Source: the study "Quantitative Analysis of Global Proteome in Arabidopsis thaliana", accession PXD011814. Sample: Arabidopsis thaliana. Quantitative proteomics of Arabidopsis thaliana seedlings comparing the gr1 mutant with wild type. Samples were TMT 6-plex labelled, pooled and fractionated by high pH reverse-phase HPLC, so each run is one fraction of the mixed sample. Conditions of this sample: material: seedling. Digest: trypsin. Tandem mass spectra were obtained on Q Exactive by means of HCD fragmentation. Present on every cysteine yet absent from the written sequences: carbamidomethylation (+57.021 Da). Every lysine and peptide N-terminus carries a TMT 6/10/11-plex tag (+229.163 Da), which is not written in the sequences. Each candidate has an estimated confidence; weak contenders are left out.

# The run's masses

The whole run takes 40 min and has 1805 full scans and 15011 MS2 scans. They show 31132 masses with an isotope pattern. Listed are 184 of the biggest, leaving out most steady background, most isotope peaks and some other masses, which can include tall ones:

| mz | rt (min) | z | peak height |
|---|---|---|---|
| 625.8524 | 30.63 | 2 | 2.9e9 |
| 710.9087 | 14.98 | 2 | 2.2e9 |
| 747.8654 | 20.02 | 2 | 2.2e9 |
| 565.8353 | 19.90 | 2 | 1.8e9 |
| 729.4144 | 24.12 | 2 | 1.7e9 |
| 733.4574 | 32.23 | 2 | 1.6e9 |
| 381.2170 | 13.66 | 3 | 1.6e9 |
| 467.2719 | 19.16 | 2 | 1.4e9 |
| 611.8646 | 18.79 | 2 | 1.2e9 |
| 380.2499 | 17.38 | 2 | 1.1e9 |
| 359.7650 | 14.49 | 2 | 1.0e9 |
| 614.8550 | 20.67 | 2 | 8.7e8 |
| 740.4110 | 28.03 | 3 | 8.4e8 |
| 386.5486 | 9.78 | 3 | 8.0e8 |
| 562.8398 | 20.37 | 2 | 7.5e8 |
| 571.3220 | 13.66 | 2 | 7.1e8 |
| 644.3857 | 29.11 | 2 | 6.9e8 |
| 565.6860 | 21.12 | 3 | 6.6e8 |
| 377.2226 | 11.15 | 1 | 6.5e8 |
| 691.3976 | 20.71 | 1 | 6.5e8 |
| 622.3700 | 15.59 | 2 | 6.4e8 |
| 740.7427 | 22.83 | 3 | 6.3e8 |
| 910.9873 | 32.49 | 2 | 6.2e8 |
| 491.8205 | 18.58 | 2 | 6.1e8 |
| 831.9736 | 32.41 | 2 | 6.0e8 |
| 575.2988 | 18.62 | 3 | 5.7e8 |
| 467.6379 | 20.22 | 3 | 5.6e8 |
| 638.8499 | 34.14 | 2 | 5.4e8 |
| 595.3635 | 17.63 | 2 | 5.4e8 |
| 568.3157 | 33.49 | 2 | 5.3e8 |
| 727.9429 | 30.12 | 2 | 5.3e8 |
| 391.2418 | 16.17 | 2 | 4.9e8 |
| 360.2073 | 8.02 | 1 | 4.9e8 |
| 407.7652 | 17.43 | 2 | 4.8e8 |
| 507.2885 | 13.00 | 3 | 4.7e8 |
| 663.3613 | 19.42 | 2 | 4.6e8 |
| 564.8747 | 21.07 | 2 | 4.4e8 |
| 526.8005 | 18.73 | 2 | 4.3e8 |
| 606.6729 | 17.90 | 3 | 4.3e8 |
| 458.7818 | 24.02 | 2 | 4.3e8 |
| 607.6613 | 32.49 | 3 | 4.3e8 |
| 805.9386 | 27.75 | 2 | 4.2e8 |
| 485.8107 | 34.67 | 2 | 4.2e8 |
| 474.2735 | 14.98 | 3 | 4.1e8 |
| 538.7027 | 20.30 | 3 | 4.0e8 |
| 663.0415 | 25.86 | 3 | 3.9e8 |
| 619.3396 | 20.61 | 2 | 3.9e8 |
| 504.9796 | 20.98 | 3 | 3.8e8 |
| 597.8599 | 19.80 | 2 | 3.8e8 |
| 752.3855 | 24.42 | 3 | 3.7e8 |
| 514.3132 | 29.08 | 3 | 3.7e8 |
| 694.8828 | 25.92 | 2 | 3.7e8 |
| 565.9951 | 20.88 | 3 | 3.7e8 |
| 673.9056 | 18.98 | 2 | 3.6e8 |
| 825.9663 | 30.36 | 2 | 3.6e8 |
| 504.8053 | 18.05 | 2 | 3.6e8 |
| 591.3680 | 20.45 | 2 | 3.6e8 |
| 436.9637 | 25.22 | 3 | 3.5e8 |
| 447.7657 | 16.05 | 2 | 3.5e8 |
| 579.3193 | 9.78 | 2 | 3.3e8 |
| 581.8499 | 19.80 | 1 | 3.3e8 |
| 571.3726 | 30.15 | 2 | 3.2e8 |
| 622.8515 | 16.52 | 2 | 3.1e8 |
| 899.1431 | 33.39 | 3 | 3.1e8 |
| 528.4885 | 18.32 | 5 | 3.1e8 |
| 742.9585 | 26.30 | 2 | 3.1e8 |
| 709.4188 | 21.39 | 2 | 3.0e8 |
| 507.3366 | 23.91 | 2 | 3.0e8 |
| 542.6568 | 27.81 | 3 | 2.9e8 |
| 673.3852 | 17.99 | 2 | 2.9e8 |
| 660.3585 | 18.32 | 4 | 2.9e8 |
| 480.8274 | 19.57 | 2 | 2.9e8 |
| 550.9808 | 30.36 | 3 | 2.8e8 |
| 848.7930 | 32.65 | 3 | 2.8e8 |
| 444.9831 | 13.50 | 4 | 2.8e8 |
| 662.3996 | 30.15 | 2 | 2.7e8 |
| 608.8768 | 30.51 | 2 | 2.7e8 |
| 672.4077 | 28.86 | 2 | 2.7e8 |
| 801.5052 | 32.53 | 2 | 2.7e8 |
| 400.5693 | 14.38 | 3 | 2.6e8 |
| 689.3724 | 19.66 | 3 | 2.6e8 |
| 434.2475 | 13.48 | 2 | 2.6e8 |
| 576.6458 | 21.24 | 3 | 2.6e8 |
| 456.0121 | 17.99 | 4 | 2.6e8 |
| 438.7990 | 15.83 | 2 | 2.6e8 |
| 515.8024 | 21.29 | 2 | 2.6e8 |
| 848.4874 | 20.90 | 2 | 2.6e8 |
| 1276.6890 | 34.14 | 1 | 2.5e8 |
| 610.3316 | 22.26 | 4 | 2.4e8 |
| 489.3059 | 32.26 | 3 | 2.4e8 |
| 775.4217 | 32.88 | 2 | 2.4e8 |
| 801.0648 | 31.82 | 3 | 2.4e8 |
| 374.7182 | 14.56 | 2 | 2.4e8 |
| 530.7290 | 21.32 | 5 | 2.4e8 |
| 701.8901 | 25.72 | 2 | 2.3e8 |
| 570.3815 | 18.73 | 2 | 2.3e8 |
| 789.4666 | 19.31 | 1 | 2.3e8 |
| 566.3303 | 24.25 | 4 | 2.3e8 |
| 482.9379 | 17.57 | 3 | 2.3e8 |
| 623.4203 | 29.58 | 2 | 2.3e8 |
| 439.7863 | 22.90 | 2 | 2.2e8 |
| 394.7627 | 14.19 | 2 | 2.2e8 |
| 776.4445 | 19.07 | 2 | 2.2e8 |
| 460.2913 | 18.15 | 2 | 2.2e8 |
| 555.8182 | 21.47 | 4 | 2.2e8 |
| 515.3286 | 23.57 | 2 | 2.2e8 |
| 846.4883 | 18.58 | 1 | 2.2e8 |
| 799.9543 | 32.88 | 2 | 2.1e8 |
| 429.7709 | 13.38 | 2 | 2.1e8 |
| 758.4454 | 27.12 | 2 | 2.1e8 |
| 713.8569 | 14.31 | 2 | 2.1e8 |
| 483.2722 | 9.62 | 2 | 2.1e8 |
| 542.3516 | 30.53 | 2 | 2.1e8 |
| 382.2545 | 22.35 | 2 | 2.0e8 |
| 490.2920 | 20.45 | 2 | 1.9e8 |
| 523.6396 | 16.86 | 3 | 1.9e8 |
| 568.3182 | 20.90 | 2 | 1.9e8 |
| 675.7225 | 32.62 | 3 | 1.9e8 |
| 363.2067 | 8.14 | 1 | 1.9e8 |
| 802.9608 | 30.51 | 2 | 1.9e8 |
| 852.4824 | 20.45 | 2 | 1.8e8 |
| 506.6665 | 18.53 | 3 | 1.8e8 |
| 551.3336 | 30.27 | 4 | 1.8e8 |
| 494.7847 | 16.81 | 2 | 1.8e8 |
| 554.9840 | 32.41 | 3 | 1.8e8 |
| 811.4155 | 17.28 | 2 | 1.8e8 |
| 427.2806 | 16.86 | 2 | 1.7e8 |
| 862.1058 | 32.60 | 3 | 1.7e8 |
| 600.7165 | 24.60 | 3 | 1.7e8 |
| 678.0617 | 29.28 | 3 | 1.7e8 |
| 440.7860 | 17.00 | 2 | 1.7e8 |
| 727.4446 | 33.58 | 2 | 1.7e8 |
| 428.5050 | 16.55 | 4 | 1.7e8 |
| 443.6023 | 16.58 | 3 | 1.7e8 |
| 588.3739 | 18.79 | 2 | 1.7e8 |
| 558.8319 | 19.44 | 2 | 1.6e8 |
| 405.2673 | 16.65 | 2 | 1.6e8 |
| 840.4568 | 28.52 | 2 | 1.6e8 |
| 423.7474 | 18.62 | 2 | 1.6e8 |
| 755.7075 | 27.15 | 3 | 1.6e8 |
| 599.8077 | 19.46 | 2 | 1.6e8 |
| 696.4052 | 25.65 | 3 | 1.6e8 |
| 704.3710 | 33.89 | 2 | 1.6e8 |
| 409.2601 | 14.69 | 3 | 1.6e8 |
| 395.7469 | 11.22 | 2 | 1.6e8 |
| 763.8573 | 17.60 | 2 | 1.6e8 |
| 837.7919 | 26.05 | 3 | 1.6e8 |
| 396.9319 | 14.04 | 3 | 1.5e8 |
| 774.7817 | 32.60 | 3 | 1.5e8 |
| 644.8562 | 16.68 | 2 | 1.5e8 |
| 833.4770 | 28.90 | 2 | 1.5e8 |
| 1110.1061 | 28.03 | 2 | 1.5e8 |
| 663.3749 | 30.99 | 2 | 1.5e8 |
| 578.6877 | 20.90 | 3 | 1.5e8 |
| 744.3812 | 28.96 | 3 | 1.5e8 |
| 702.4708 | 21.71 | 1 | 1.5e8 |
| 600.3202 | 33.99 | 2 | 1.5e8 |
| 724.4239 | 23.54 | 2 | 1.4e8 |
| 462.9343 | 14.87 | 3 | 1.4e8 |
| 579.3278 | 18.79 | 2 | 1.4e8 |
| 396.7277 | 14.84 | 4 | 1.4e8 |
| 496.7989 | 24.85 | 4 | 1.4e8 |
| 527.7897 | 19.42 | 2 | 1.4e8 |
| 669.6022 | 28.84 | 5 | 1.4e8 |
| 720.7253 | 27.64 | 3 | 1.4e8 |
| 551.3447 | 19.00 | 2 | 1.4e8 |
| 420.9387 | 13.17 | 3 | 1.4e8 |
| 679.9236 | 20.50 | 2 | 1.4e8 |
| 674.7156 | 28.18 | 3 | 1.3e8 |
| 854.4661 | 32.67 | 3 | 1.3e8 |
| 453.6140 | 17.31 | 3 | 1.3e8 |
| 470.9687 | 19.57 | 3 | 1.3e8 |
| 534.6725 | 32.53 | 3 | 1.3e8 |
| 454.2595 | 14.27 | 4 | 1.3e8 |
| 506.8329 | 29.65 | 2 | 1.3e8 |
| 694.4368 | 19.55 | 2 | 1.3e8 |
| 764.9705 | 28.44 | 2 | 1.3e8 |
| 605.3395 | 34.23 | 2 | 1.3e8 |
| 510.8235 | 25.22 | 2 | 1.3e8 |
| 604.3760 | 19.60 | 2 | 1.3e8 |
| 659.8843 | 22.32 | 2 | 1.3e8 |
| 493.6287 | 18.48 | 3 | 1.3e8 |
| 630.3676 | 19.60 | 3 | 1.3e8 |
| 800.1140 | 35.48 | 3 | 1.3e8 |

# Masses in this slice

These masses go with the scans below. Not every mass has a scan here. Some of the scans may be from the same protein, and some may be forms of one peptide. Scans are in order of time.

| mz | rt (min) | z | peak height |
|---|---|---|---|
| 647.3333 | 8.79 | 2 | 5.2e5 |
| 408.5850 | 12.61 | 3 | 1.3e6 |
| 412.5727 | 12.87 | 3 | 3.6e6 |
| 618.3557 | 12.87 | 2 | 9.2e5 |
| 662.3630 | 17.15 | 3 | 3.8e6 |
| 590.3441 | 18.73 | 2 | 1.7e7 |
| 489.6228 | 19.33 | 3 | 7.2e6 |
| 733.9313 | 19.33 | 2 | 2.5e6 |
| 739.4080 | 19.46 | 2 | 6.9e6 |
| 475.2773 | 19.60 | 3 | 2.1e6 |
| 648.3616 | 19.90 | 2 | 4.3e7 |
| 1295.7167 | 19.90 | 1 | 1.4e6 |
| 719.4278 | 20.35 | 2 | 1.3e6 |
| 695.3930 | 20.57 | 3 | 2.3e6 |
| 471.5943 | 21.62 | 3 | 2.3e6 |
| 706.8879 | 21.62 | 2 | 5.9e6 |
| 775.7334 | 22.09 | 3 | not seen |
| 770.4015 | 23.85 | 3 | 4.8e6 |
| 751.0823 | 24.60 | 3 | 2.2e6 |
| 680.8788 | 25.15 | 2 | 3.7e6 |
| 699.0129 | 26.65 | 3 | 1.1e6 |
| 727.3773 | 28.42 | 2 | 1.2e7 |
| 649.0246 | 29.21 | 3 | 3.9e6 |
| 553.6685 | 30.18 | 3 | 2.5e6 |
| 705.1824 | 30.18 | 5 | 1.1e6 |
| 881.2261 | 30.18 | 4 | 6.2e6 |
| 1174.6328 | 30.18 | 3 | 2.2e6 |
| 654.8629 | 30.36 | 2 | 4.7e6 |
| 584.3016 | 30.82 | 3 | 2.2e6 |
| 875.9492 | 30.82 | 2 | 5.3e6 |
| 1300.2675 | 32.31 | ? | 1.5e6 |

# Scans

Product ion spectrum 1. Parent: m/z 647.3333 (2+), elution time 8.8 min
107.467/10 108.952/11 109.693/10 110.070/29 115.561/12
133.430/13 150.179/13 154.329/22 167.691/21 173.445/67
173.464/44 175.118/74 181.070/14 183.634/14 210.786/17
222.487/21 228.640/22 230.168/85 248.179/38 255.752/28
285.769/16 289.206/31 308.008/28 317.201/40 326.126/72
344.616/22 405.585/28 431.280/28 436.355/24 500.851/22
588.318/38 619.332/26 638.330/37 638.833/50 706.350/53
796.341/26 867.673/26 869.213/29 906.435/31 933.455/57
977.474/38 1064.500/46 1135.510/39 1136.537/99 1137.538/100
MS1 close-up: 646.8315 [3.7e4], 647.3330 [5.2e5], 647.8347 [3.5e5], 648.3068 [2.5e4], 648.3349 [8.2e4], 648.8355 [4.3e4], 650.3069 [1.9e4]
Leading candidate: SAAESSGNVSR (75%); or anything else (25%)
From: T6D22.22 (Q9LMZ5), if the peptide is right
Peak assignments: 175.118 is y1 | 933.455 is b8 | 706.350 is y7 | 638.833 is precursor-NH3++ | 317.201 is b1 | 977.474 is y10 | 588.318 is b4 | 638.330 is precursor-H2O++ | 289.206 is a1 | 906.435 is y9 | 431.280 is a3

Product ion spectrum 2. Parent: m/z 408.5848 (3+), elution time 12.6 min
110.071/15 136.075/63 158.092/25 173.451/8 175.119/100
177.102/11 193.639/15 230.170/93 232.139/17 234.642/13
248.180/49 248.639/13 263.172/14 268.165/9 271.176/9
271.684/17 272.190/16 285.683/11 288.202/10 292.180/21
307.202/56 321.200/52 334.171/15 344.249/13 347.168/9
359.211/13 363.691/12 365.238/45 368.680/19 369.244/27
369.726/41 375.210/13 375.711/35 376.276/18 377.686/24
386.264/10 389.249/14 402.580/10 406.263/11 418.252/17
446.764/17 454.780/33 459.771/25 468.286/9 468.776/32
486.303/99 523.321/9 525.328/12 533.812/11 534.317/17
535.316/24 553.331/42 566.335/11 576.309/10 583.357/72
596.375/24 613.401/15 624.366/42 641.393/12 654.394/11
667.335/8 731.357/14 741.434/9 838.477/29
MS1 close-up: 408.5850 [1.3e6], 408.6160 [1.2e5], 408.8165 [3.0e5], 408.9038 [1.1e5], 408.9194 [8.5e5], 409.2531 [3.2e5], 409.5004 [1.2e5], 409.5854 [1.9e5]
Leading candidate: RPSAPPTLR (99%)
From: Light-harvesting complex-like protein OHP2, chloroplastic (OHP2, Q9FEC1)
Peak assignments: 175.119 is y1 | 486.303 is y4 | 230.170 is tag ion | 583.357 is y5 | 321.200 is b4++ | 624.366 is b4-NH3 | 553.331 is b3-NH3 | 369.726 is b5++ | 468.776 is b7++ | 838.477 is y8 | 158.092 is y1-NH3 | 459.771 is b7-H2O++ | 292.180 is y5++ | 418.252 is b6++ | 193.639 is b1++ | 613.401 is a4 | 389.249 is y3 | 641.393 is b4 | 566.335 is y5-NH3 | 654.394 is y6 | 285.683 is b3++ | 402.580 is precursor-H2O+++ | 288.202 is y2 | 271.176 is y2-NH3 | 468.286 is y4-H2O

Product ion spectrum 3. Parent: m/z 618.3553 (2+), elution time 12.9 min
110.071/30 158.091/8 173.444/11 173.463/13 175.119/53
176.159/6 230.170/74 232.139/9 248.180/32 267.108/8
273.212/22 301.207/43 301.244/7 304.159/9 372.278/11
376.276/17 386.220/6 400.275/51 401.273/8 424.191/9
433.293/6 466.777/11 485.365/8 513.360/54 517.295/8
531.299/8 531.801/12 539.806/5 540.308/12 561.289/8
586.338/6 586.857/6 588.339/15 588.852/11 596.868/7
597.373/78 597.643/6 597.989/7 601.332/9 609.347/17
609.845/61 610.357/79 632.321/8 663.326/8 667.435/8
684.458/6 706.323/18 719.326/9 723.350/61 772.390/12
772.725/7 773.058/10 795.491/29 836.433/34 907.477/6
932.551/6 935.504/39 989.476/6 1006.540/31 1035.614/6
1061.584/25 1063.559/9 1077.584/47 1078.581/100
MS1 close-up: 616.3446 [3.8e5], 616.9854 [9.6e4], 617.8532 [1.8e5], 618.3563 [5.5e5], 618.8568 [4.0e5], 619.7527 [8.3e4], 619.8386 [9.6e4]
Leading candidate: AVLPGQHER (99%)
From: 5'-adenylylsulfate reductase 1, chloroplastic (APR1, P92979) (or a close relative)
Peak assignments: 230.170 is tag ion | 723.350 is y6 | 609.845 is precursor-NH3++ | 513.360 is b3 | 175.119 is y1 | 400.275 is b2 | 301.207 is b1 | 935.504 is y8 | 836.433 is y7 | 110.071 is Imm-H | 795.491 is b6 | 1061.584 is b8 | 273.212 is a1 | 706.323 is y6-NH3 | 609.347 is precursor-H2O++ | 372.278 is a2 | 466.777 is b7++ | 424.191 is y3-NH3 | 304.159 is y2 | 158.091 is y1-NH3 | 485.365 is a3 | 667.435 is b5 | 531.299 is b8++ | 267.108 is internal HE | 932.551 is b7

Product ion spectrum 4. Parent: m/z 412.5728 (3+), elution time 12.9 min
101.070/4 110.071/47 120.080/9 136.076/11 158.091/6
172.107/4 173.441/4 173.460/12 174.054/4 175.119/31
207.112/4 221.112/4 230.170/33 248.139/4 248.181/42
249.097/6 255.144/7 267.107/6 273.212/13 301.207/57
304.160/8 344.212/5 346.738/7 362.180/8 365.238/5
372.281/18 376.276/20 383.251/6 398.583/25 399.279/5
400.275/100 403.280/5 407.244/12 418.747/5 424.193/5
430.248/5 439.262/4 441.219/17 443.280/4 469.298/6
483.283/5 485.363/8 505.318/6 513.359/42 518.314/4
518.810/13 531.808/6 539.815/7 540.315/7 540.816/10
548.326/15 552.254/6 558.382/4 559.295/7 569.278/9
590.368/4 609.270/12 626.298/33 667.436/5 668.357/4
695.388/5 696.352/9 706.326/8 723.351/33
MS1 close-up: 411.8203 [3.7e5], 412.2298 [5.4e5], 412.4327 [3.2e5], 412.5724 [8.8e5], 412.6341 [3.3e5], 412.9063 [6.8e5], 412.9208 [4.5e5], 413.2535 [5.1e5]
The same neutral mass as scan 3, at another charge and at about the same time. Recurring here: that scan's b1, b2, b3, b5, y1, y2 and y6.
Leading candidate: AVLPGQHER (99%)
From: 5'-adenylylsulfate reductase 1, chloroplastic (APR1, P92979) (or a close relative)
Peak assignments: 400.275 is b2 | 301.207 is b1 | 110.071 is Imm-H | 513.359 is b3 | 230.170 is tag ion | 723.351 is y6 | 626.298 is y5 | 175.119 is y1 | 372.281 is a2 | 441.219 is y3 | 273.212 is a1 | 609.270 is y5-NH3 | 569.278 is y4 | 304.160 is y2 | 706.326 is y6-NH3 | 485.363 is a3 | 362.180 is y6++ | 158.091 is y1-NH3 | 267.107 is internal HE | 249.097 is internal HE-H2O | 552.254 is y4-NH3 | 667.436 is b5 | 424.193 is y3-NH3 | 101.070 is Imm-Q | 221.112 is y3++

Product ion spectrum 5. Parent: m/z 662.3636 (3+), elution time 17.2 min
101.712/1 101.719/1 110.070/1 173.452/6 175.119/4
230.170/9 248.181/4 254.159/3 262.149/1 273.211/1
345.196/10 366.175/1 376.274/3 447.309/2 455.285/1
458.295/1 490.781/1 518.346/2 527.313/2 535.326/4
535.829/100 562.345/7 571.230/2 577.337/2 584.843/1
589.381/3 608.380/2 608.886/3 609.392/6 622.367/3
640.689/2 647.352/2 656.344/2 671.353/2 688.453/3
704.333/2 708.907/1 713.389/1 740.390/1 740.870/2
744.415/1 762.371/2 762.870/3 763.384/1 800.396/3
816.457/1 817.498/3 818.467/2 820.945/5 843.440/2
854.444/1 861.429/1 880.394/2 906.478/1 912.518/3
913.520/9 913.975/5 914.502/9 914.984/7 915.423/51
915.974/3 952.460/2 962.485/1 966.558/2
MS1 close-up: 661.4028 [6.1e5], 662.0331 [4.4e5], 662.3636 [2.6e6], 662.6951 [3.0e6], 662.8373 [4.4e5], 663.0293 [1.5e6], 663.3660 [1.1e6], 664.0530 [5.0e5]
Leading candidate: DPTQEDPREVAAAK (99%)
From: Succinate--CoA ligase [ADP-forming] subunit beta, mitochondrial (At2g20420, O82662)
Peak assignments: 535.829 is y8++ | 915.423 is b6 | 345.196 is b1 | 230.170 is tag ion | 820.945 is y13++ | 817.498 is y6 | 589.381 is y4 | 376.274 is y1 | 688.453 is y5 | 800.396 is b5 | 254.159 is internal PR | 518.346 is y3 | 447.309 is y2 | 671.353 is b4 | 571.230 is internal PTQED | 527.313 is y8-NH3++

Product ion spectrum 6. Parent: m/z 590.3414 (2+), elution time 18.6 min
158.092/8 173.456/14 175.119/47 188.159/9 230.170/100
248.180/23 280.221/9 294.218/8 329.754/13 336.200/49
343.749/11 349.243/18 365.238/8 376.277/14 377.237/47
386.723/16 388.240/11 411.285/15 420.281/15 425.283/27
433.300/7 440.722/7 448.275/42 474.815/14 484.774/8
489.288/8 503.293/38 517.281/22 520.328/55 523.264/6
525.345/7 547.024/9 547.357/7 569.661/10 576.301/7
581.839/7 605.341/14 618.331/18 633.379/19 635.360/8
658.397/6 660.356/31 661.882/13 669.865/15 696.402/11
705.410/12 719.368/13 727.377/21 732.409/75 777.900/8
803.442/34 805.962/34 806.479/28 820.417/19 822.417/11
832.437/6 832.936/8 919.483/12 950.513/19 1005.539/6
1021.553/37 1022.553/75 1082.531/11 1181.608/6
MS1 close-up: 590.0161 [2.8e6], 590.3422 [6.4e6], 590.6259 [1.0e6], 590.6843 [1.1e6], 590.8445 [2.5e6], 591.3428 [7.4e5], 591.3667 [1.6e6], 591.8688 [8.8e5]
Leading candidate: FAPDGSK (98%)
From: Actin-interacting protein 1-2 (AIP1-2, Q9LV35)
Peak assignments: 230.170 is tag ion | 732.409 is y5 | 520.328 is y3 | 377.237 is b1 | 448.275 is b2 | 503.293 is y3-NH3 | 803.442 is y6 | 660.356 is b4 | 349.243 is a1 | 618.331 is y4-NH3 | 420.281 is a2 | 376.277 is y1 | 635.360 is y4 | 581.839 is precursor-NH3++

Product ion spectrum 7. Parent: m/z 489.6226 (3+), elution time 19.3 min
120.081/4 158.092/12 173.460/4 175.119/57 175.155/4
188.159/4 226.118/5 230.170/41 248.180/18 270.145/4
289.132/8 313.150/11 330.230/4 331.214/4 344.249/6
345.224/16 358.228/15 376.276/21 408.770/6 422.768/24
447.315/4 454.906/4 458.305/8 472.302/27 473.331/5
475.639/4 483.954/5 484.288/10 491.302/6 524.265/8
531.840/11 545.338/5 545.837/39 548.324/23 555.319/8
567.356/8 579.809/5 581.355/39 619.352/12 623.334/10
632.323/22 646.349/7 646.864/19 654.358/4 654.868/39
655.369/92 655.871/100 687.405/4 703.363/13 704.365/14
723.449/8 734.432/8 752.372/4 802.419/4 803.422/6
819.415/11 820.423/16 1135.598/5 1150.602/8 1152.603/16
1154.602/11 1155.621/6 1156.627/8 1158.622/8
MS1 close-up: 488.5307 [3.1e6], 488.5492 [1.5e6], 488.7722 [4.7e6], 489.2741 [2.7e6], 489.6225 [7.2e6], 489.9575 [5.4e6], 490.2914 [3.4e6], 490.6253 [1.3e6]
Leading candidate: QKEVFAMR (99%)
From: Succinate--CoA ligase [ADP-forming] subunit beta, mitochondrial (At2g20420, O82662)
Peak assignments: 175.119 is y1 | 230.170 is tag ion | 581.355 is b6++ | 545.837 is b5++ | 472.302 is b4++ | 422.768 is b3++ | 358.228 is b1 | 158.092 is y1-NH3 | 623.334 is y5 | 289.132 is y2-NH3 | 555.319 is y7++ | 524.265 is y4 | 483.954 is precursor-NH3+++ | 752.372 is y6 | 330.230 is a1 | 120.081 is Imm-F

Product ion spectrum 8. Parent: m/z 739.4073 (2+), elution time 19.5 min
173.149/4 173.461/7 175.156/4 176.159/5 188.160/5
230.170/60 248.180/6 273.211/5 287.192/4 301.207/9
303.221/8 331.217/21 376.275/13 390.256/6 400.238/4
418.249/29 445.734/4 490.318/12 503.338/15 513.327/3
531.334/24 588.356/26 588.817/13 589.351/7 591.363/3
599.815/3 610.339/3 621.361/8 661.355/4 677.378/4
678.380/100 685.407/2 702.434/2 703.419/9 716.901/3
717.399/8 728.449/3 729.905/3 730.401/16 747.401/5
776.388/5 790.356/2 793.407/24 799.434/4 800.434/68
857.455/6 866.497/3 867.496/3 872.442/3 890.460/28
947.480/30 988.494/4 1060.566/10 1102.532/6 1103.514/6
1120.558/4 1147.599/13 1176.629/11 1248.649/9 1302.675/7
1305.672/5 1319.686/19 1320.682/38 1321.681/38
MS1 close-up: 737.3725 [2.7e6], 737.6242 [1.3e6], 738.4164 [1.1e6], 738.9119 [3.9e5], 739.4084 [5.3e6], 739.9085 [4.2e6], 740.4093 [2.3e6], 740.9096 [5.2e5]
Leading candidate: TSLGPN(deam)GMNK (99%)
From: T-complex protein 1 subunit theta (CCT8, Q94K05)
Peak assignments: 678.380 is y4 | 800.434 is b6 | 230.170 is tag ion | 947.480 is y7 | 418.249 is b2 | 890.460 is y6 | 588.356 is b4 | 531.334 is b3 | 793.407 is y5 | 331.217 is b1 | 730.401 is precursor-H2O++ | 503.338 is a3 | 376.275 is y1 | 1147.599 is y9 | 490.318 is y2 | 1060.566 is y8 | 303.221 is a1 | 621.361 is y3 | 1102.532 is b9 | 857.455 is b7 | 390.256 is a2 | 400.238 is b2-H2O | 988.494 is b8 | 445.734 is y6++ | 661.355 is y4-NH3 | 513.327 is b3-H2O | 685.407 is b5

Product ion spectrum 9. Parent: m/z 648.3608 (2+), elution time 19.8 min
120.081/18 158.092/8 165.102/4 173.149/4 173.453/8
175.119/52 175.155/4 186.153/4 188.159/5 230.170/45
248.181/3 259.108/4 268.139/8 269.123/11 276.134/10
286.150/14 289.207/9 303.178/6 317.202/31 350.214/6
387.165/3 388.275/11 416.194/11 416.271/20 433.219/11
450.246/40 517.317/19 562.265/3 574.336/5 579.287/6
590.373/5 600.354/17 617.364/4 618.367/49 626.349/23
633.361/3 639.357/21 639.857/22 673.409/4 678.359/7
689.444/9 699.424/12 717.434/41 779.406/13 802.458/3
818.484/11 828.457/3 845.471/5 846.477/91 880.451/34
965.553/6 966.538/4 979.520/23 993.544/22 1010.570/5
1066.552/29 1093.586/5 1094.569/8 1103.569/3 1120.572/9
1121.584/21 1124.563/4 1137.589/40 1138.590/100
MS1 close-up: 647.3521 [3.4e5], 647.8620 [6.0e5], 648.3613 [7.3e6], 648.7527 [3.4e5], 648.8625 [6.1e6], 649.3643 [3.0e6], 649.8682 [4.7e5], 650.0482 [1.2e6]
Leading candidate: SVTTVEFQR (99%)
From: Light-harvesting complex-like protein OHP2, chloroplastic (OHP2, Q9FEC1)
Peak assignments: 846.477 is b6 | 175.119 is y1 | 618.367 is b4 | 230.170 is tag ion | 717.434 is b5 | 450.246 is y3 | 880.451 is y7 | 317.202 is b1 | 979.520 is y8 | 639.857 is precursor-H2O++ isotope | 993.544 is b7 | 639.357 is precursor-H2O++ | 416.271 is b2 | 517.317 is b3 | 120.081 is Imm-F | 600.354 is b4-H2O | 286.150 is y2-NH3 | 779.406 is y6 | 699.424 is b5-H2O | 388.275 is a2 | 433.219 is y3-NH3 | 818.484 is a6 | 276.134 is internal FQ | 289.207 is a1 | 158.092 is y1-NH3 | 678.359 is y5 | 579.287 is y4 | 965.553 is a7 | 303.178 is y2 | 590.373 is a4 | 562.265 is y4-NH3

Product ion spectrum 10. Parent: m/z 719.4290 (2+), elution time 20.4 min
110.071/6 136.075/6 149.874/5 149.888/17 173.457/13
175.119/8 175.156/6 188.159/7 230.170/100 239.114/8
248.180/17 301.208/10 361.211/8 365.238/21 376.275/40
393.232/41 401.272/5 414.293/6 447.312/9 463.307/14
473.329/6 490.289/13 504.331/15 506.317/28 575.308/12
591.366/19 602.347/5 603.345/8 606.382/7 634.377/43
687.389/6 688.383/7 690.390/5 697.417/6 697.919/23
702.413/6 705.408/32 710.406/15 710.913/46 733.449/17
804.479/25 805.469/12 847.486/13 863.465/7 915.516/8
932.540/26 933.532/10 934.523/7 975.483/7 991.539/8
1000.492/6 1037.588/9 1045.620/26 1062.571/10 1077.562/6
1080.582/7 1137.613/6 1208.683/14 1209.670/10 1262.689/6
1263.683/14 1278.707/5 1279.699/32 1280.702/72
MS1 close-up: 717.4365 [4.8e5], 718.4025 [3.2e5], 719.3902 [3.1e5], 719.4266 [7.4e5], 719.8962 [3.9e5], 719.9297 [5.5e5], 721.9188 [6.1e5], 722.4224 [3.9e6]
Leading candidate: YLQVNSGAK (99%)
From: hypothetical protein (AT9943_LOCUS2835, A0A7G2DXR5)
Peak assignments: 230.170 is tag ion | 710.913 is precursor-NH3++ | 634.377 is b3 | 393.232 is b1 | 376.275 is y1 | 705.408 is y5 | 506.317 is b2 | 932.540 is y7 | 1045.620 is y8 | 804.479 is y6 | 365.238 is a1 | 591.366 is y4 | 733.449 is b4 | 504.331 is y3 | 847.486 is b5 | 1062.571 is b8 | 447.312 is y2 | 991.539 is b7 | 915.516 is y7-NH3 | 606.382 is a3 | 934.523 is b6 | 688.383 is y5-NH3 | 136.075 is Imm-Y | 687.389 is y5-H2O

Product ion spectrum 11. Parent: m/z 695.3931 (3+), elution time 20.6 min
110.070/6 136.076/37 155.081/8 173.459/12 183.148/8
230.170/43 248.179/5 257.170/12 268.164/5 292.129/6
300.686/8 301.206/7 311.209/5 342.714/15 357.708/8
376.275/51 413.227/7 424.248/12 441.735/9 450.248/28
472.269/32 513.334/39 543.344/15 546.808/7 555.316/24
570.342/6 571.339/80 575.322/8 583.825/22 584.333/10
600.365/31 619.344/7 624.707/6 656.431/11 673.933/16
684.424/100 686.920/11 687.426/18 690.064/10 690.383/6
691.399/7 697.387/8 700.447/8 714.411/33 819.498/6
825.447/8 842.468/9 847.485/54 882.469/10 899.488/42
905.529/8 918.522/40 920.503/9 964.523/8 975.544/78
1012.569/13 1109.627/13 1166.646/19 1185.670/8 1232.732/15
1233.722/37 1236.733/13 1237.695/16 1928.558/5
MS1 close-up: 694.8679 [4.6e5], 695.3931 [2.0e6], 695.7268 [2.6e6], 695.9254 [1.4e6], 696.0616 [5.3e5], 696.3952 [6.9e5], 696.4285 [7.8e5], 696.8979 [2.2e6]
Leading candidate: GGQVIYAGPLGQNSHK (99%)
From: ABC transporter G family member 36 (ABCG36, Q9XIE2) (or a close relative)
Peak assignments: 684.424 is b5 | 571.339 is b4 | 975.544 is b8 | 847.485 is b6 | 376.275 is y1 | 230.170 is tag ion | 899.488 is y6 | 918.522 is b7 | 513.334 is y2 | 136.076 is Imm-Y | 714.411 is y4 | 472.269 is b3 | 600.365 is y3 | 450.248 is y6++ | 555.316 is y8++ | 583.825 is y9++ | 1166.646 is y9 | 543.344 is a4 | 1109.627 is y8 | 1012.569 is y7 | 257.170 is y2++ | 656.431 is a5 | 882.469 is y6-NH3 | 441.735 is y6-NH3++ | 842.468 is y5 | 1185.670 is b10 | 155.081 is internal GP | 357.708 is y4++ | 300.686 is y3++ | 697.387 is y4-NH3 | 825.447 is y5-NH3 | 619.344 is y10++ | 413.227 is y5-NH3++ | 546.808 is y8-NH3++ | 292.129 is internal YAG | 110.070 is Imm-H | 268.164 is internal GPL

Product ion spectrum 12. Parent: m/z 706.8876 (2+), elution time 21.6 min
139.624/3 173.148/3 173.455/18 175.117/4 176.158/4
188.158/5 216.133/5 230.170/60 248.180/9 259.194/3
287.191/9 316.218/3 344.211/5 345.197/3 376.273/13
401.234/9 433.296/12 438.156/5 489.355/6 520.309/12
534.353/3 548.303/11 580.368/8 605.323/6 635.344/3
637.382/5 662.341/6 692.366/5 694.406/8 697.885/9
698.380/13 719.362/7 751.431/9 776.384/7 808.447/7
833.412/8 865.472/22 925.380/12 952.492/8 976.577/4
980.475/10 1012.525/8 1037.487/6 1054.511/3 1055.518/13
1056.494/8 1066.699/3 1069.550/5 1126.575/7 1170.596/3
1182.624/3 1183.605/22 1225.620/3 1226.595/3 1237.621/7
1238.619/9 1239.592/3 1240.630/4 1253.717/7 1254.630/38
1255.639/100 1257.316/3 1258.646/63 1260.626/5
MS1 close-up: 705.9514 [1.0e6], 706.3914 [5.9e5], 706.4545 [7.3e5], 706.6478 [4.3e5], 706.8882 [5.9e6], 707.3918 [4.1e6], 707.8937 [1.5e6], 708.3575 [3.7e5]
Leading candidate: GGGFGGGGGFGK (99%)
From: Transmembrane protein (KRATOS, Q9LW52)
Peak assignments: 230.170 is tag ion | 865.472 is y8 | 376.273 is y1 | 698.380 is precursor-NH3++ | 520.309 is a4 | 433.296 is y2 | 548.303 is b4 | 980.475 is b10 | 287.191 is b1 | 751.431 is y6 | 401.234 is b3 | 697.885 is precursor-H2O++ | 833.412 is b9 | 580.368 is y3 | 1012.525 is y9 | 694.406 is y5 | 1126.575 is y11 | 808.447 is y7 | 719.362 is b7 | 776.384 is b8 | 605.323 is b5 | 1037.487 is b11 | 662.341 is b6 | 637.382 is y4 | 344.211 is b2 | 1069.550 is y10 | 259.194 is a1 | 316.218 is a2

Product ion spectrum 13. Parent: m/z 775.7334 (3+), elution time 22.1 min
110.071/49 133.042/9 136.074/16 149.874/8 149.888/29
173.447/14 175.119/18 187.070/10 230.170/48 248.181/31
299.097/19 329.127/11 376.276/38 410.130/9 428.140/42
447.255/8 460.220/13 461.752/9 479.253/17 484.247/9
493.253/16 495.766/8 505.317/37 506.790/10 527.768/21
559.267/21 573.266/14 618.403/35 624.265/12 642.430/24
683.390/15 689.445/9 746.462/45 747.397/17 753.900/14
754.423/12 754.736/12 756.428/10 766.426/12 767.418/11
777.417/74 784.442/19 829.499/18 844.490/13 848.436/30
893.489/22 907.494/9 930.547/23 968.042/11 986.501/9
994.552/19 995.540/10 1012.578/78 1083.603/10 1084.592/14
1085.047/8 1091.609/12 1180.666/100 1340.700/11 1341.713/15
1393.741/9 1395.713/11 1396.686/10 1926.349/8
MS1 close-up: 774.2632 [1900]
Leading candidate: EM(ox)IQTHCPAPASDIQILR (99%)
From: NADH--cytochrome b5 reductase 1 (CBR1, Q9ZNT1)
Peak assignments: 1180.666 is y11 | 1012.578 is y9 | 110.071 is Imm-H | 230.170 is tag ion | 848.436 is b5 | 642.430 is y5 | 784.442 is b5-CH4SO | 994.552 is y9-H2O | 175.119 is y1 | 747.397 is b4 | 493.253 is b6++ | 1341.713 is y12 isotope | 683.390 is b4-CH4SO | 573.266 is b7++ | 844.490 is y7 | 329.127 is internal CPA | 1340.700 is y12 | 1083.603 is y10 | 995.540 is y9-NH3 | 506.790 is y9++ | 133.042 is Imm-C(cam) | 484.247 is b6-H2O++

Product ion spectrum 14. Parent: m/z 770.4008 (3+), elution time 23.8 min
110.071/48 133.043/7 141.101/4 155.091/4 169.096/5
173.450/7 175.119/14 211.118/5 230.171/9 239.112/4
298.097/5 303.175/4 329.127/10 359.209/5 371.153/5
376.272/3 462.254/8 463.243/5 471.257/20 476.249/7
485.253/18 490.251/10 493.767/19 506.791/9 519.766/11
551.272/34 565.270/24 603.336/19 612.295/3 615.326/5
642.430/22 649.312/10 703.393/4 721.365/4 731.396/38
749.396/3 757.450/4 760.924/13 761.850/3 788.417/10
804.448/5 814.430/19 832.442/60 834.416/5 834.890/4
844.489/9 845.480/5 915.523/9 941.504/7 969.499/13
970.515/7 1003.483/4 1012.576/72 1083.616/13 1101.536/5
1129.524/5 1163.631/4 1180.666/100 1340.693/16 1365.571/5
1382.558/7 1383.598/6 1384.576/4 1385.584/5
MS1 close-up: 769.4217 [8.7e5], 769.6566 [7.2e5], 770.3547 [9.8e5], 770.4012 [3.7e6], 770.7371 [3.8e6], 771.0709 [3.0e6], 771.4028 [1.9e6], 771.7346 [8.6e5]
Against scan 13, this peptide measures about 16.00 Da lighter. Shared peaks include scan 13's y1, y5, y7, y9, y9++, y10, y11 and y12. Shifted by that mass, divided by the ion's charge: that scan's b4 to 731.396, b5 to 832.442, b6++ to 485.253, b7++ to 565.270.
Leading candidate: EMIQTHCPAPASDIQILR (99%)
From: NADH--cytochrome b5 reductase 1 (CBR1, Q9ZNT1)
Peak assignments: 1180.666 is y11 | 1012.576 is y9 | 832.442 is b5 | 110.071 is Imm-H | 731.396 is b4 | 565.270 is b7++ | 642.430 is y5 | 814.430 is b5-H2O | 603.336 is b3 | 485.253 is b6++ | 1340.693 is y12 | 175.119 is y1 | 1083.616 is y10 | 969.499 is b6 | 329.127 is internal CPA | 649.312 is b9++ | 490.251 is b2 | 230.171 is tag ion | 506.791 is y9++ | 915.523 is y8 | 844.489 is y7 | 462.254 is a2 | 476.249 is b6-H2O++ | 941.504 is a6 | 133.043 is Imm-C(cam) | 298.097 is internal HC | 211.118 is internal TH-CO | 804.448 is a5 | 1101.536 is a7 | 371.153 is internal PASD | 169.096 is internal PA | 1129.524 is b7 | 359.209 is b1 | 141.101 is internal PA-CO | 1163.631 is y11-NH3 | 239.112 is internal TH | 757.450 is y6 | 612.295 is internal PASDIQ

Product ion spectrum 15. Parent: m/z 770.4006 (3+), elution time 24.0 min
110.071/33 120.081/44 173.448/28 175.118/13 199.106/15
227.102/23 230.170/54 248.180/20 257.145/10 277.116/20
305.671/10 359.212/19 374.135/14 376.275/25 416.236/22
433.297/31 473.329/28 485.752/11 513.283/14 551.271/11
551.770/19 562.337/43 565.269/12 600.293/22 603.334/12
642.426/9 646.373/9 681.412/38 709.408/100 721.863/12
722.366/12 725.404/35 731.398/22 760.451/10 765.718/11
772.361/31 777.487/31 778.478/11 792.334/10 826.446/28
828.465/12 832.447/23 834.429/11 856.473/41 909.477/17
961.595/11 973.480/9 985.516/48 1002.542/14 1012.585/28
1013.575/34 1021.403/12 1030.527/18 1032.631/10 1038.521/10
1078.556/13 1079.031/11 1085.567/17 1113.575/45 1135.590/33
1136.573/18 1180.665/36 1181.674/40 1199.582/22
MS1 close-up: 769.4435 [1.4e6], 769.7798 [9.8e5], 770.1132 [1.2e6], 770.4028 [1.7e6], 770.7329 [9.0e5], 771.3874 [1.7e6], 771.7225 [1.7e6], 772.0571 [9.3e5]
The same precursor as scan 14 and at about the same time. Shared peaks include that scan's b3, b4, b5, b7++, y1, y5, y9 and y11.
Leading candidate: EMIQTHCPAPASDIQILR (90%)
From: NADH--cytochrome b5 reductase 1 (CBR1, Q9ZNT1)
Peak assignments: 230.170 is tag ion | 1181.674 is y11 isotope | 1180.665 is y11 | 110.071 is Imm-H | 1012.585 is y9 | 832.447 is b5 | 731.398 is b4 | 359.212 is b1 | 175.118 is y1 | 565.269 is b7++ | 603.334 is b3 | 642.426 is y5

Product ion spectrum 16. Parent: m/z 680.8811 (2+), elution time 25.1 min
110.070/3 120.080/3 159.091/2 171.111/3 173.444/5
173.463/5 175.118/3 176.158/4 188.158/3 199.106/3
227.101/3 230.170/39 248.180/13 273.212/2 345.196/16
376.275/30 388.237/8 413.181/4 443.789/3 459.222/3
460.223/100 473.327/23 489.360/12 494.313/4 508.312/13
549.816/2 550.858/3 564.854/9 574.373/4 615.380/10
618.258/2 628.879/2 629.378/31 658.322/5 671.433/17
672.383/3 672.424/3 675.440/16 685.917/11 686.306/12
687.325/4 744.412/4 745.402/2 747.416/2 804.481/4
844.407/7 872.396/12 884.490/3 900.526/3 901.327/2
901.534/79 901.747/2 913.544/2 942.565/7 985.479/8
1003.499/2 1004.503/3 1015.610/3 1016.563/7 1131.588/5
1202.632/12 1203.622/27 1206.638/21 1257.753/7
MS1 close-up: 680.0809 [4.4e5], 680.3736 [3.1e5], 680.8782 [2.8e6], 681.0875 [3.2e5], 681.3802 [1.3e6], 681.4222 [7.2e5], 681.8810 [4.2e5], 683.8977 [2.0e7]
Leading candidate: DDPEWLK (99%)
From: Lysosomal Pro-X carboxypeptidase (At2g24280, A0A654EVN4)
Peak assignments: 460.223 is b2 | 901.534 is y5 | 230.170 is tag ion | 376.275 is y1 | 345.196 is b1 | 675.440 is y3 | 489.360 is y2 | 872.396 is b5 | 985.479 is b6 | 844.407 is a5 | 1016.563 is y6 | 413.181 is internal PEW | 804.481 is y4 | 227.101 is internal PE | 199.106 is internal PE-CO | 159.091 is Imm-W

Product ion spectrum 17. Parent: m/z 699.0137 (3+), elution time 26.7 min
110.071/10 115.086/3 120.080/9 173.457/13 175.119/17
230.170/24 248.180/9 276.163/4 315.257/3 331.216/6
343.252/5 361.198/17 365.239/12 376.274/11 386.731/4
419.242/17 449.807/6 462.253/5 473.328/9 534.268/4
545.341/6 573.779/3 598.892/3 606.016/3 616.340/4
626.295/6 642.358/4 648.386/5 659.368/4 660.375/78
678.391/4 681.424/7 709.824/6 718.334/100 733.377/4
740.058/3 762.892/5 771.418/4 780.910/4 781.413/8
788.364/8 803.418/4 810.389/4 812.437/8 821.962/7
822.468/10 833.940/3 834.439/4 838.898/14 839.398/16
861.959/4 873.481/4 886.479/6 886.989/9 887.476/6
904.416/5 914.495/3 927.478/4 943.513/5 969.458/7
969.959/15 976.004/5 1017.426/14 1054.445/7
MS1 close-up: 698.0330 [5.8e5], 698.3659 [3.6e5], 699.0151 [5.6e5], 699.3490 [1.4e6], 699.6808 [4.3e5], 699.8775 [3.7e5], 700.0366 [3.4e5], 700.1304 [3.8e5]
Leading candidate: TLTDPQRDEFEDMLR (99%)
From: Protein RRC1 (RRC1, Q9C5J3)
Peak assignments: 718.334 is y11++ | 660.375 is b4 | 230.170 is tag ion | 419.242 is y3 | 175.119 is y1 | 839.398 is b12++ isotope | 838.898 is b12++ | 120.080 is Imm-F | 1054.445 is y8 | 709.824 is y11-NH3++ | 331.216 is b1 | 545.341 is b3 | 904.416 is b13++ | 810.389 is y6 | 534.268 is y4 | 642.358 is b4-H2O

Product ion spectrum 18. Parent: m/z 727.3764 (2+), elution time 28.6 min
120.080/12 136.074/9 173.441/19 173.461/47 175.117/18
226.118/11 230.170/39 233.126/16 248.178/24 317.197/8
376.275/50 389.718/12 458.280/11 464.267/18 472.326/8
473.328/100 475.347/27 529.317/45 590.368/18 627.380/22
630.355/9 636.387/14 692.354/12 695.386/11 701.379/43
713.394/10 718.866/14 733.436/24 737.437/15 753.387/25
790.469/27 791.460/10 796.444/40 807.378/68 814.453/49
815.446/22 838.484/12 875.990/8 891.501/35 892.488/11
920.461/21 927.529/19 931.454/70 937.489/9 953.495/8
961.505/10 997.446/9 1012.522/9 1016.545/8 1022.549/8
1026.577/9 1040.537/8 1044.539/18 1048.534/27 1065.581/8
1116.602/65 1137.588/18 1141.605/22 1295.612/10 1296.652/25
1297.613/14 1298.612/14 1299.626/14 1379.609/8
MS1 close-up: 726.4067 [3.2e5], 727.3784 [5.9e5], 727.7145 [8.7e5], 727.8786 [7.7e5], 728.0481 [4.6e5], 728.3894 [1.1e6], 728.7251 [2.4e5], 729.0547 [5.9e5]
Leading candidate: NIEDIFSSGSR (95%)
From: ABC transporter G family member 36 (ABCG36, Q9XIE2)
Peak assignments: 814.453 is b5 | 701.379 is b4 | 796.444 is b5-H2O | 1048.534 is b7 | 753.387 is y7 | 175.117 is y1 | 718.866 is precursor-NH3++ | 120.080 is Imm-F | 961.505 is b6 | 997.446 is y9

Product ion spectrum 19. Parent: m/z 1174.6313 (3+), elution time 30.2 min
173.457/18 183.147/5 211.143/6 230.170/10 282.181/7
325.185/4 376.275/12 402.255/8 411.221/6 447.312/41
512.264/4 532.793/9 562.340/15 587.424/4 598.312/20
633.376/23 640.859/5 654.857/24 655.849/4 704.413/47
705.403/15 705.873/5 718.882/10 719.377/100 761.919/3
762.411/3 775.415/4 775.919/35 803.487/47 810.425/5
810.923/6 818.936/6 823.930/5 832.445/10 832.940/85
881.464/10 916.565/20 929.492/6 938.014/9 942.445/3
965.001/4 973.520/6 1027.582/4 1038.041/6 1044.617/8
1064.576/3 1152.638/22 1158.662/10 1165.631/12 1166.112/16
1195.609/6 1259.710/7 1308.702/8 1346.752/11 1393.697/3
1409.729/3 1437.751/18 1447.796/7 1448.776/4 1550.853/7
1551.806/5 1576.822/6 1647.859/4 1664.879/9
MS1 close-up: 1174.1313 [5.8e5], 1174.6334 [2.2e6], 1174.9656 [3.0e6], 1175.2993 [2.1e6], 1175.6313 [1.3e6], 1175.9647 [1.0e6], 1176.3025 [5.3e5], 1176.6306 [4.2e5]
Leading candidate: KTDCTMLEINPLAETSTNQLVAADAK (99%)
From: Succinate--CoA ligase [ADP-forming] subunit beta, mitochondrial (At2g20420, O82662)
Peak assignments: 719.377 is b8++ | 832.940 is b10++ | 803.487 is b3 | 704.413 is y5 | 447.312 is y2 | 775.919 is b9++ | 654.857 is b7++ | 633.376 is y4 | 916.565 is y7 | 598.312 is b6++ | 1437.751 is b8 | 562.340 is y3 | 376.275 is y1 | 1346.752 is y11 | 230.170 is tag ion | 1158.662 is y9 | 881.464 is b11++ | 1664.879 is b10 | 938.014 is b12++ | 532.793 is b5++ | 402.255 is b3++ | 1308.702 is b7 | 1044.617 is y8 | 1259.710 is y10 | 1550.853 is b9 | 1447.796 is y12 | 282.181 is internal PLA | 1576.822 is y13 | 1038.041 is b14++ | 929.492 is y16++ | 411.221 is internal PLAE | 211.143 is internal PL | 1195.609 is b6 | 973.520 is b13++ | 183.147 is internal PL-CO | 823.930 is b10-H2O++ | 965.001 is b13-NH3++ | 1027.582 is y8-NH3 | 325.185 is internal INP | 1647.859 is y14 | 587.424 is b1 | 1409.729 is b21++ | 1064.576 is b5

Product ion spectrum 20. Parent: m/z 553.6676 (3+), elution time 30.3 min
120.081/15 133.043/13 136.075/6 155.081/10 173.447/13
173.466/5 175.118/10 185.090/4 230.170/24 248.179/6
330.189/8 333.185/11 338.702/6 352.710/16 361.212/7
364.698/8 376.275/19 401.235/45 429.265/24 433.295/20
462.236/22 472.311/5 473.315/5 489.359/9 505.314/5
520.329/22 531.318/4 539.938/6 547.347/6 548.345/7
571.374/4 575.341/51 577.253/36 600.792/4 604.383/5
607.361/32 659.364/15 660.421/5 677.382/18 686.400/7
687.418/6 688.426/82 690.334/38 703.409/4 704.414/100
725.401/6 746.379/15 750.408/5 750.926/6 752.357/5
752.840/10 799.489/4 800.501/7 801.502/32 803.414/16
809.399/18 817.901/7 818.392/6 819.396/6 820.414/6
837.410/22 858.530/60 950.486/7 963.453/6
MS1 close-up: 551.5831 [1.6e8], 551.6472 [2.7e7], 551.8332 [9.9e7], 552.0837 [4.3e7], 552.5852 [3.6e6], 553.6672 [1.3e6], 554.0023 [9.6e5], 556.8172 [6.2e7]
Leading candidate: MTLLLGPPSSGK (65%); or MTLILGPPSSGK (35%)
From: ABC transporter G family member 36 (ABCG36, Q9XIE2) (or a close relative)
Peak assignments, taking the likeliest candidate: 704.414 is y5 | 688.426 is b4 | 858.530 is b6 | 575.341 is b3 | 401.235 is y6++ | 801.502 is b5 | 607.361 is y4 | 230.170 is tag ion | 520.329 is y3 | 433.295 is y2 | 376.275 is y1 | 352.710 is y5++ | 155.081 is internal GP | 686.400 is y5-H2O | 361.212 is b1 | 547.347 is a3 | 185.090 is internal PS

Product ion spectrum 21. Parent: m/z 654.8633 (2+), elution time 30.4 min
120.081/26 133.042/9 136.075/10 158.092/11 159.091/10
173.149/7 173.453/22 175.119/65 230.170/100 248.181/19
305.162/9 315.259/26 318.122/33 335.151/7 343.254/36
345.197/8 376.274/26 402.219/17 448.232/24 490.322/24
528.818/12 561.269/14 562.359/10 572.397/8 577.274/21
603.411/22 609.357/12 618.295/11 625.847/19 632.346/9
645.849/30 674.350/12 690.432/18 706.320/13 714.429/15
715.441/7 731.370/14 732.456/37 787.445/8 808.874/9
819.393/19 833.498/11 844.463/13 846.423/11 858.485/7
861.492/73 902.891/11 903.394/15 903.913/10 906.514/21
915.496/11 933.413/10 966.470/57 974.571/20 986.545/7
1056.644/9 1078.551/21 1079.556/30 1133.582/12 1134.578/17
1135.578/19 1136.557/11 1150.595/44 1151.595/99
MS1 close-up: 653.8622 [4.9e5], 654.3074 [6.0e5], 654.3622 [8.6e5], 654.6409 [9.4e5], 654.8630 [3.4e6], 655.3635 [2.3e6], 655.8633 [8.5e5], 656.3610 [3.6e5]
Leading candidate: LFIEEICR (99%)
From: UDP-glucose 4-epimerase 5 (UGE5, Q9SN58) (or a close relative)
Peak assignments: 230.170 is tag ion | 861.492 is b5 | 175.119 is y1 | 966.470 is y7 | 732.456 is b4 | 343.254 is b1 | 318.122 is y2-NH3 | 645.849 is precursor-H2O++ | 315.259 is a1 | 120.081 is Imm-F | 490.322 is b2 | 448.232 is y3 | 603.411 is b3 | 577.274 is y4 | 974.571 is b6 | 819.393 is y6 | 706.320 is y5 | 833.498 is a5 | 158.092 is y1-NH3 | 133.042 is Imm-C(cam) | 335.151 is y2

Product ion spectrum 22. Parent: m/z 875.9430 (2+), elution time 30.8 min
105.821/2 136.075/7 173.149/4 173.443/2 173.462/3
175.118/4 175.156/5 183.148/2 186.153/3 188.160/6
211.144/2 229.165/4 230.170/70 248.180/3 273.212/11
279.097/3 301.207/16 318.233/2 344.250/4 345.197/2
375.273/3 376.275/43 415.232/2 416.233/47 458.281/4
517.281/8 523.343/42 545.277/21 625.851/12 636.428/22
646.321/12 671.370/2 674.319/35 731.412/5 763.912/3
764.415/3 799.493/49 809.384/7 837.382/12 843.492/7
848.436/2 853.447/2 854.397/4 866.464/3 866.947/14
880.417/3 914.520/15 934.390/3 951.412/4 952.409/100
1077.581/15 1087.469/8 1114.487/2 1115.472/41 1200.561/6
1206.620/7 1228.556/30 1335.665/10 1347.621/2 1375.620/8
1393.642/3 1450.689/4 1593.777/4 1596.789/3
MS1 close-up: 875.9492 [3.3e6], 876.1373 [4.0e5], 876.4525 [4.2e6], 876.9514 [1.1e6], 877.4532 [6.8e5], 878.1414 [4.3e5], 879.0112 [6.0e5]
Leading candidate: ADEEYDYLFK (90%)
From: Ras-related protein RABA1a (RABA1A, P28185)
Peak assignments: 952.409 is b6 | 230.170 is tag ion | 799.493 is y4 | 416.233 is b2 | 376.275 is y1 | 523.343 is y2 | 1115.472 is b7 | 674.319 is b4 | 1228.556 is b8 | 636.428 is y3 | 545.277 is b3 | 301.207 is b1 | 914.520 is y5 | 1077.581 is y6 | 866.947 is precursor-H2O++ | 837.382 is b5 | 646.321 is a4 | 273.212 is a1 | 1335.665 is y8 | 1375.620 is b9 | 517.281 is a3 | 1206.620 is y7 | 136.075 is Imm-Y | 809.384 is a5 | 1200.561 is a8 | 1450.689 is y9 | 279.097 is internal YD | 934.390 is b6-H2O | 1347.621 is a9

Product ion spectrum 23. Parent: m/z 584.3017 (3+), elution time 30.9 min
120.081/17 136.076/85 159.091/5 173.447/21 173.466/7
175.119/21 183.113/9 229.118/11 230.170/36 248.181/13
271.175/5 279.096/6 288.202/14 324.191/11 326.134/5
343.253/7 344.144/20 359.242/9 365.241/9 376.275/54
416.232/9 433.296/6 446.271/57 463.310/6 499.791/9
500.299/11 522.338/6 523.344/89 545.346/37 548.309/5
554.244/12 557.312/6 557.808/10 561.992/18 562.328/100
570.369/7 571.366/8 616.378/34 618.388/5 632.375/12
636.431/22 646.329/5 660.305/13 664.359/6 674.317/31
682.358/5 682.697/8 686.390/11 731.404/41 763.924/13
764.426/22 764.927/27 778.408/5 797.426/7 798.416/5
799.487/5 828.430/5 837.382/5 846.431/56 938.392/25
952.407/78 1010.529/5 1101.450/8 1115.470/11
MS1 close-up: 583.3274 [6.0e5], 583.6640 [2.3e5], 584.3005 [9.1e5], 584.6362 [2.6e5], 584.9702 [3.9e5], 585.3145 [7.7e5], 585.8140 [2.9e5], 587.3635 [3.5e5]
The same neutral mass as scan 22, in a different charge state and at about the same time. Recurring here: scan 22's b4, b5, b6, b7, y1, y2, y3 and y4.
Leading candidate: ADEEYDYLFK (99%)
From: Ras-related protein RABA1a (RABA1A, P28185)
Peak assignments: 523.344 is y2 | 136.076 is Imm-Y | 952.407 is b6 | 376.275 is y1 | 230.170 is tag ion | 674.317 is b4 | 636.431 is y3 | 120.081 is Imm-F | 1115.470 is b7 | 416.232 is b2 | 799.487 is y4 | 837.382 is b5

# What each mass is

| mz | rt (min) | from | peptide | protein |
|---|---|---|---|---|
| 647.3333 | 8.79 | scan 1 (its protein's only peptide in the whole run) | SAAESSGNVSR (uncertain) | T6D22.22 (Q9LMZ5), if the peptide is right (rests on one peptide) |
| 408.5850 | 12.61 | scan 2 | RPSAPPTLR | OHP2 |
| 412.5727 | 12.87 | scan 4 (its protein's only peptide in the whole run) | AVLPGQHER | APR1 (or a close relative) (rests on one peptide) |
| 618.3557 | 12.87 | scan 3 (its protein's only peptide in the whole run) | AVLPGQHER | APR1 (or a close relative) (rests on one peptide) |
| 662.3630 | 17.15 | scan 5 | DPTQEDPREVAAAK | At2g20420 |
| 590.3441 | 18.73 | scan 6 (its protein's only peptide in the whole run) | FAPDGSK | AIP1-2 (rests on one peptide) |
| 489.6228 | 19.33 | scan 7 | QKEVFAMR | At2g20420 |
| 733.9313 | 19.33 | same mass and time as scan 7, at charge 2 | QKEVFAMR | At2g20420 |
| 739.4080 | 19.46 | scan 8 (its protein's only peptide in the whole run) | TSLGPN(deam)GMNK | CCT8 (rests on one peptide) |
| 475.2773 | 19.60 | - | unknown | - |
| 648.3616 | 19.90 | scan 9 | SVTTVEFQR | OHP2 |
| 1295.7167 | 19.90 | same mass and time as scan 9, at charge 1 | SVTTVEFQR | OHP2 |
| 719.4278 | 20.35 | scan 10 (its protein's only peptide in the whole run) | YLQVNSGAK | hypothetical protein (A0A7G2DXR5) (rests on one peptide) |
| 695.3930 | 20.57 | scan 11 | GGQVIYAGPLGQNSHK | ABCG36 (or a close relative) |
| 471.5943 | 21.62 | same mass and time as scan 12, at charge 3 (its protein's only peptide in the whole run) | GGGFGGGGGFGK | KRATOS (rests on one peptide) |
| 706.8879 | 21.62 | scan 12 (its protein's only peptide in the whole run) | GGGFGGGGGFGK | KRATOS (rests on one peptide) |
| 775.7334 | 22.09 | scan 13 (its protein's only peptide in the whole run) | EM(ox)IQTHCPAPASDIQILR | CBR1 (rests on one peptide) |
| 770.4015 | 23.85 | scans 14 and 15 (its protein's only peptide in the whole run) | EMIQTHCPAPASDIQILR | CBR1 (rests on one peptide) |
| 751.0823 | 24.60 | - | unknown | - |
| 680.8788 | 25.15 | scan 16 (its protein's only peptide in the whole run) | DDPEWLK | Lysosomal Pro-X carboxypeptidase (A0A654EVN4) (rests on one peptide) |
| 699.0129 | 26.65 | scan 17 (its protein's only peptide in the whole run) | TLTDPQRDEFEDMLR | RRC1 (rests on one peptide) |
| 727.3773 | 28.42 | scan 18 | NIEDIFSSGSR | ABCG36 |
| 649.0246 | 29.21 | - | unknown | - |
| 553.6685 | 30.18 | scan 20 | MTLLLGPPSSGK (I or L uncertain) | ABCG36 (or a close relative) |
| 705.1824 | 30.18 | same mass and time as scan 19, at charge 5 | KTDCTMLEINPLAETSTNQLVAADAK | At2g20420 |
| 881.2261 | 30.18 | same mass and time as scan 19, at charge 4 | KTDCTMLEINPLAETSTNQLVAADAK | At2g20420 |
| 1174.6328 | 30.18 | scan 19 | KTDCTMLEINPLAETSTNQLVAADAK | At2g20420 |
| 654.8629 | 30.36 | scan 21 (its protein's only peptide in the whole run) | LFIEEICR | UGE5 (or a close relative) (rests on one peptide) |
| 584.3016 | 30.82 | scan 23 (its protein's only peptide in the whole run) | ADEEYDYLFK | RABA1A (rests on one peptide) |
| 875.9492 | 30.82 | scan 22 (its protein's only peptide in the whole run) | ADEEYDYLFK | RABA1A (rests on one peptide) |
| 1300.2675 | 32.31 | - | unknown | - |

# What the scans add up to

- Scans 2 and 9: 2 peptides of Light-harvesting complex-like protein OHP2, chloroplastic (OHP2, Q9FEC1). These scans cover residues 52-60 and 91-99 of its 172 residues.
- Scans 5, 7 and 19: 3 peptides of Succinate--CoA ligase [ADP-forming] subunit beta, mitochondrial (At2g20420, O82662). These scans cover residues 224-249 and 260-281 of its 421 residues.
- Scans 11, 18 and 20: 3 peptides of ABC transporter G family member 36 (ABCG36, Q9XIE2). These scans cover residues 31-41, 199-210 and 1095-1110 of its 1469 residues. 2 of the peptides could also come from a close relative.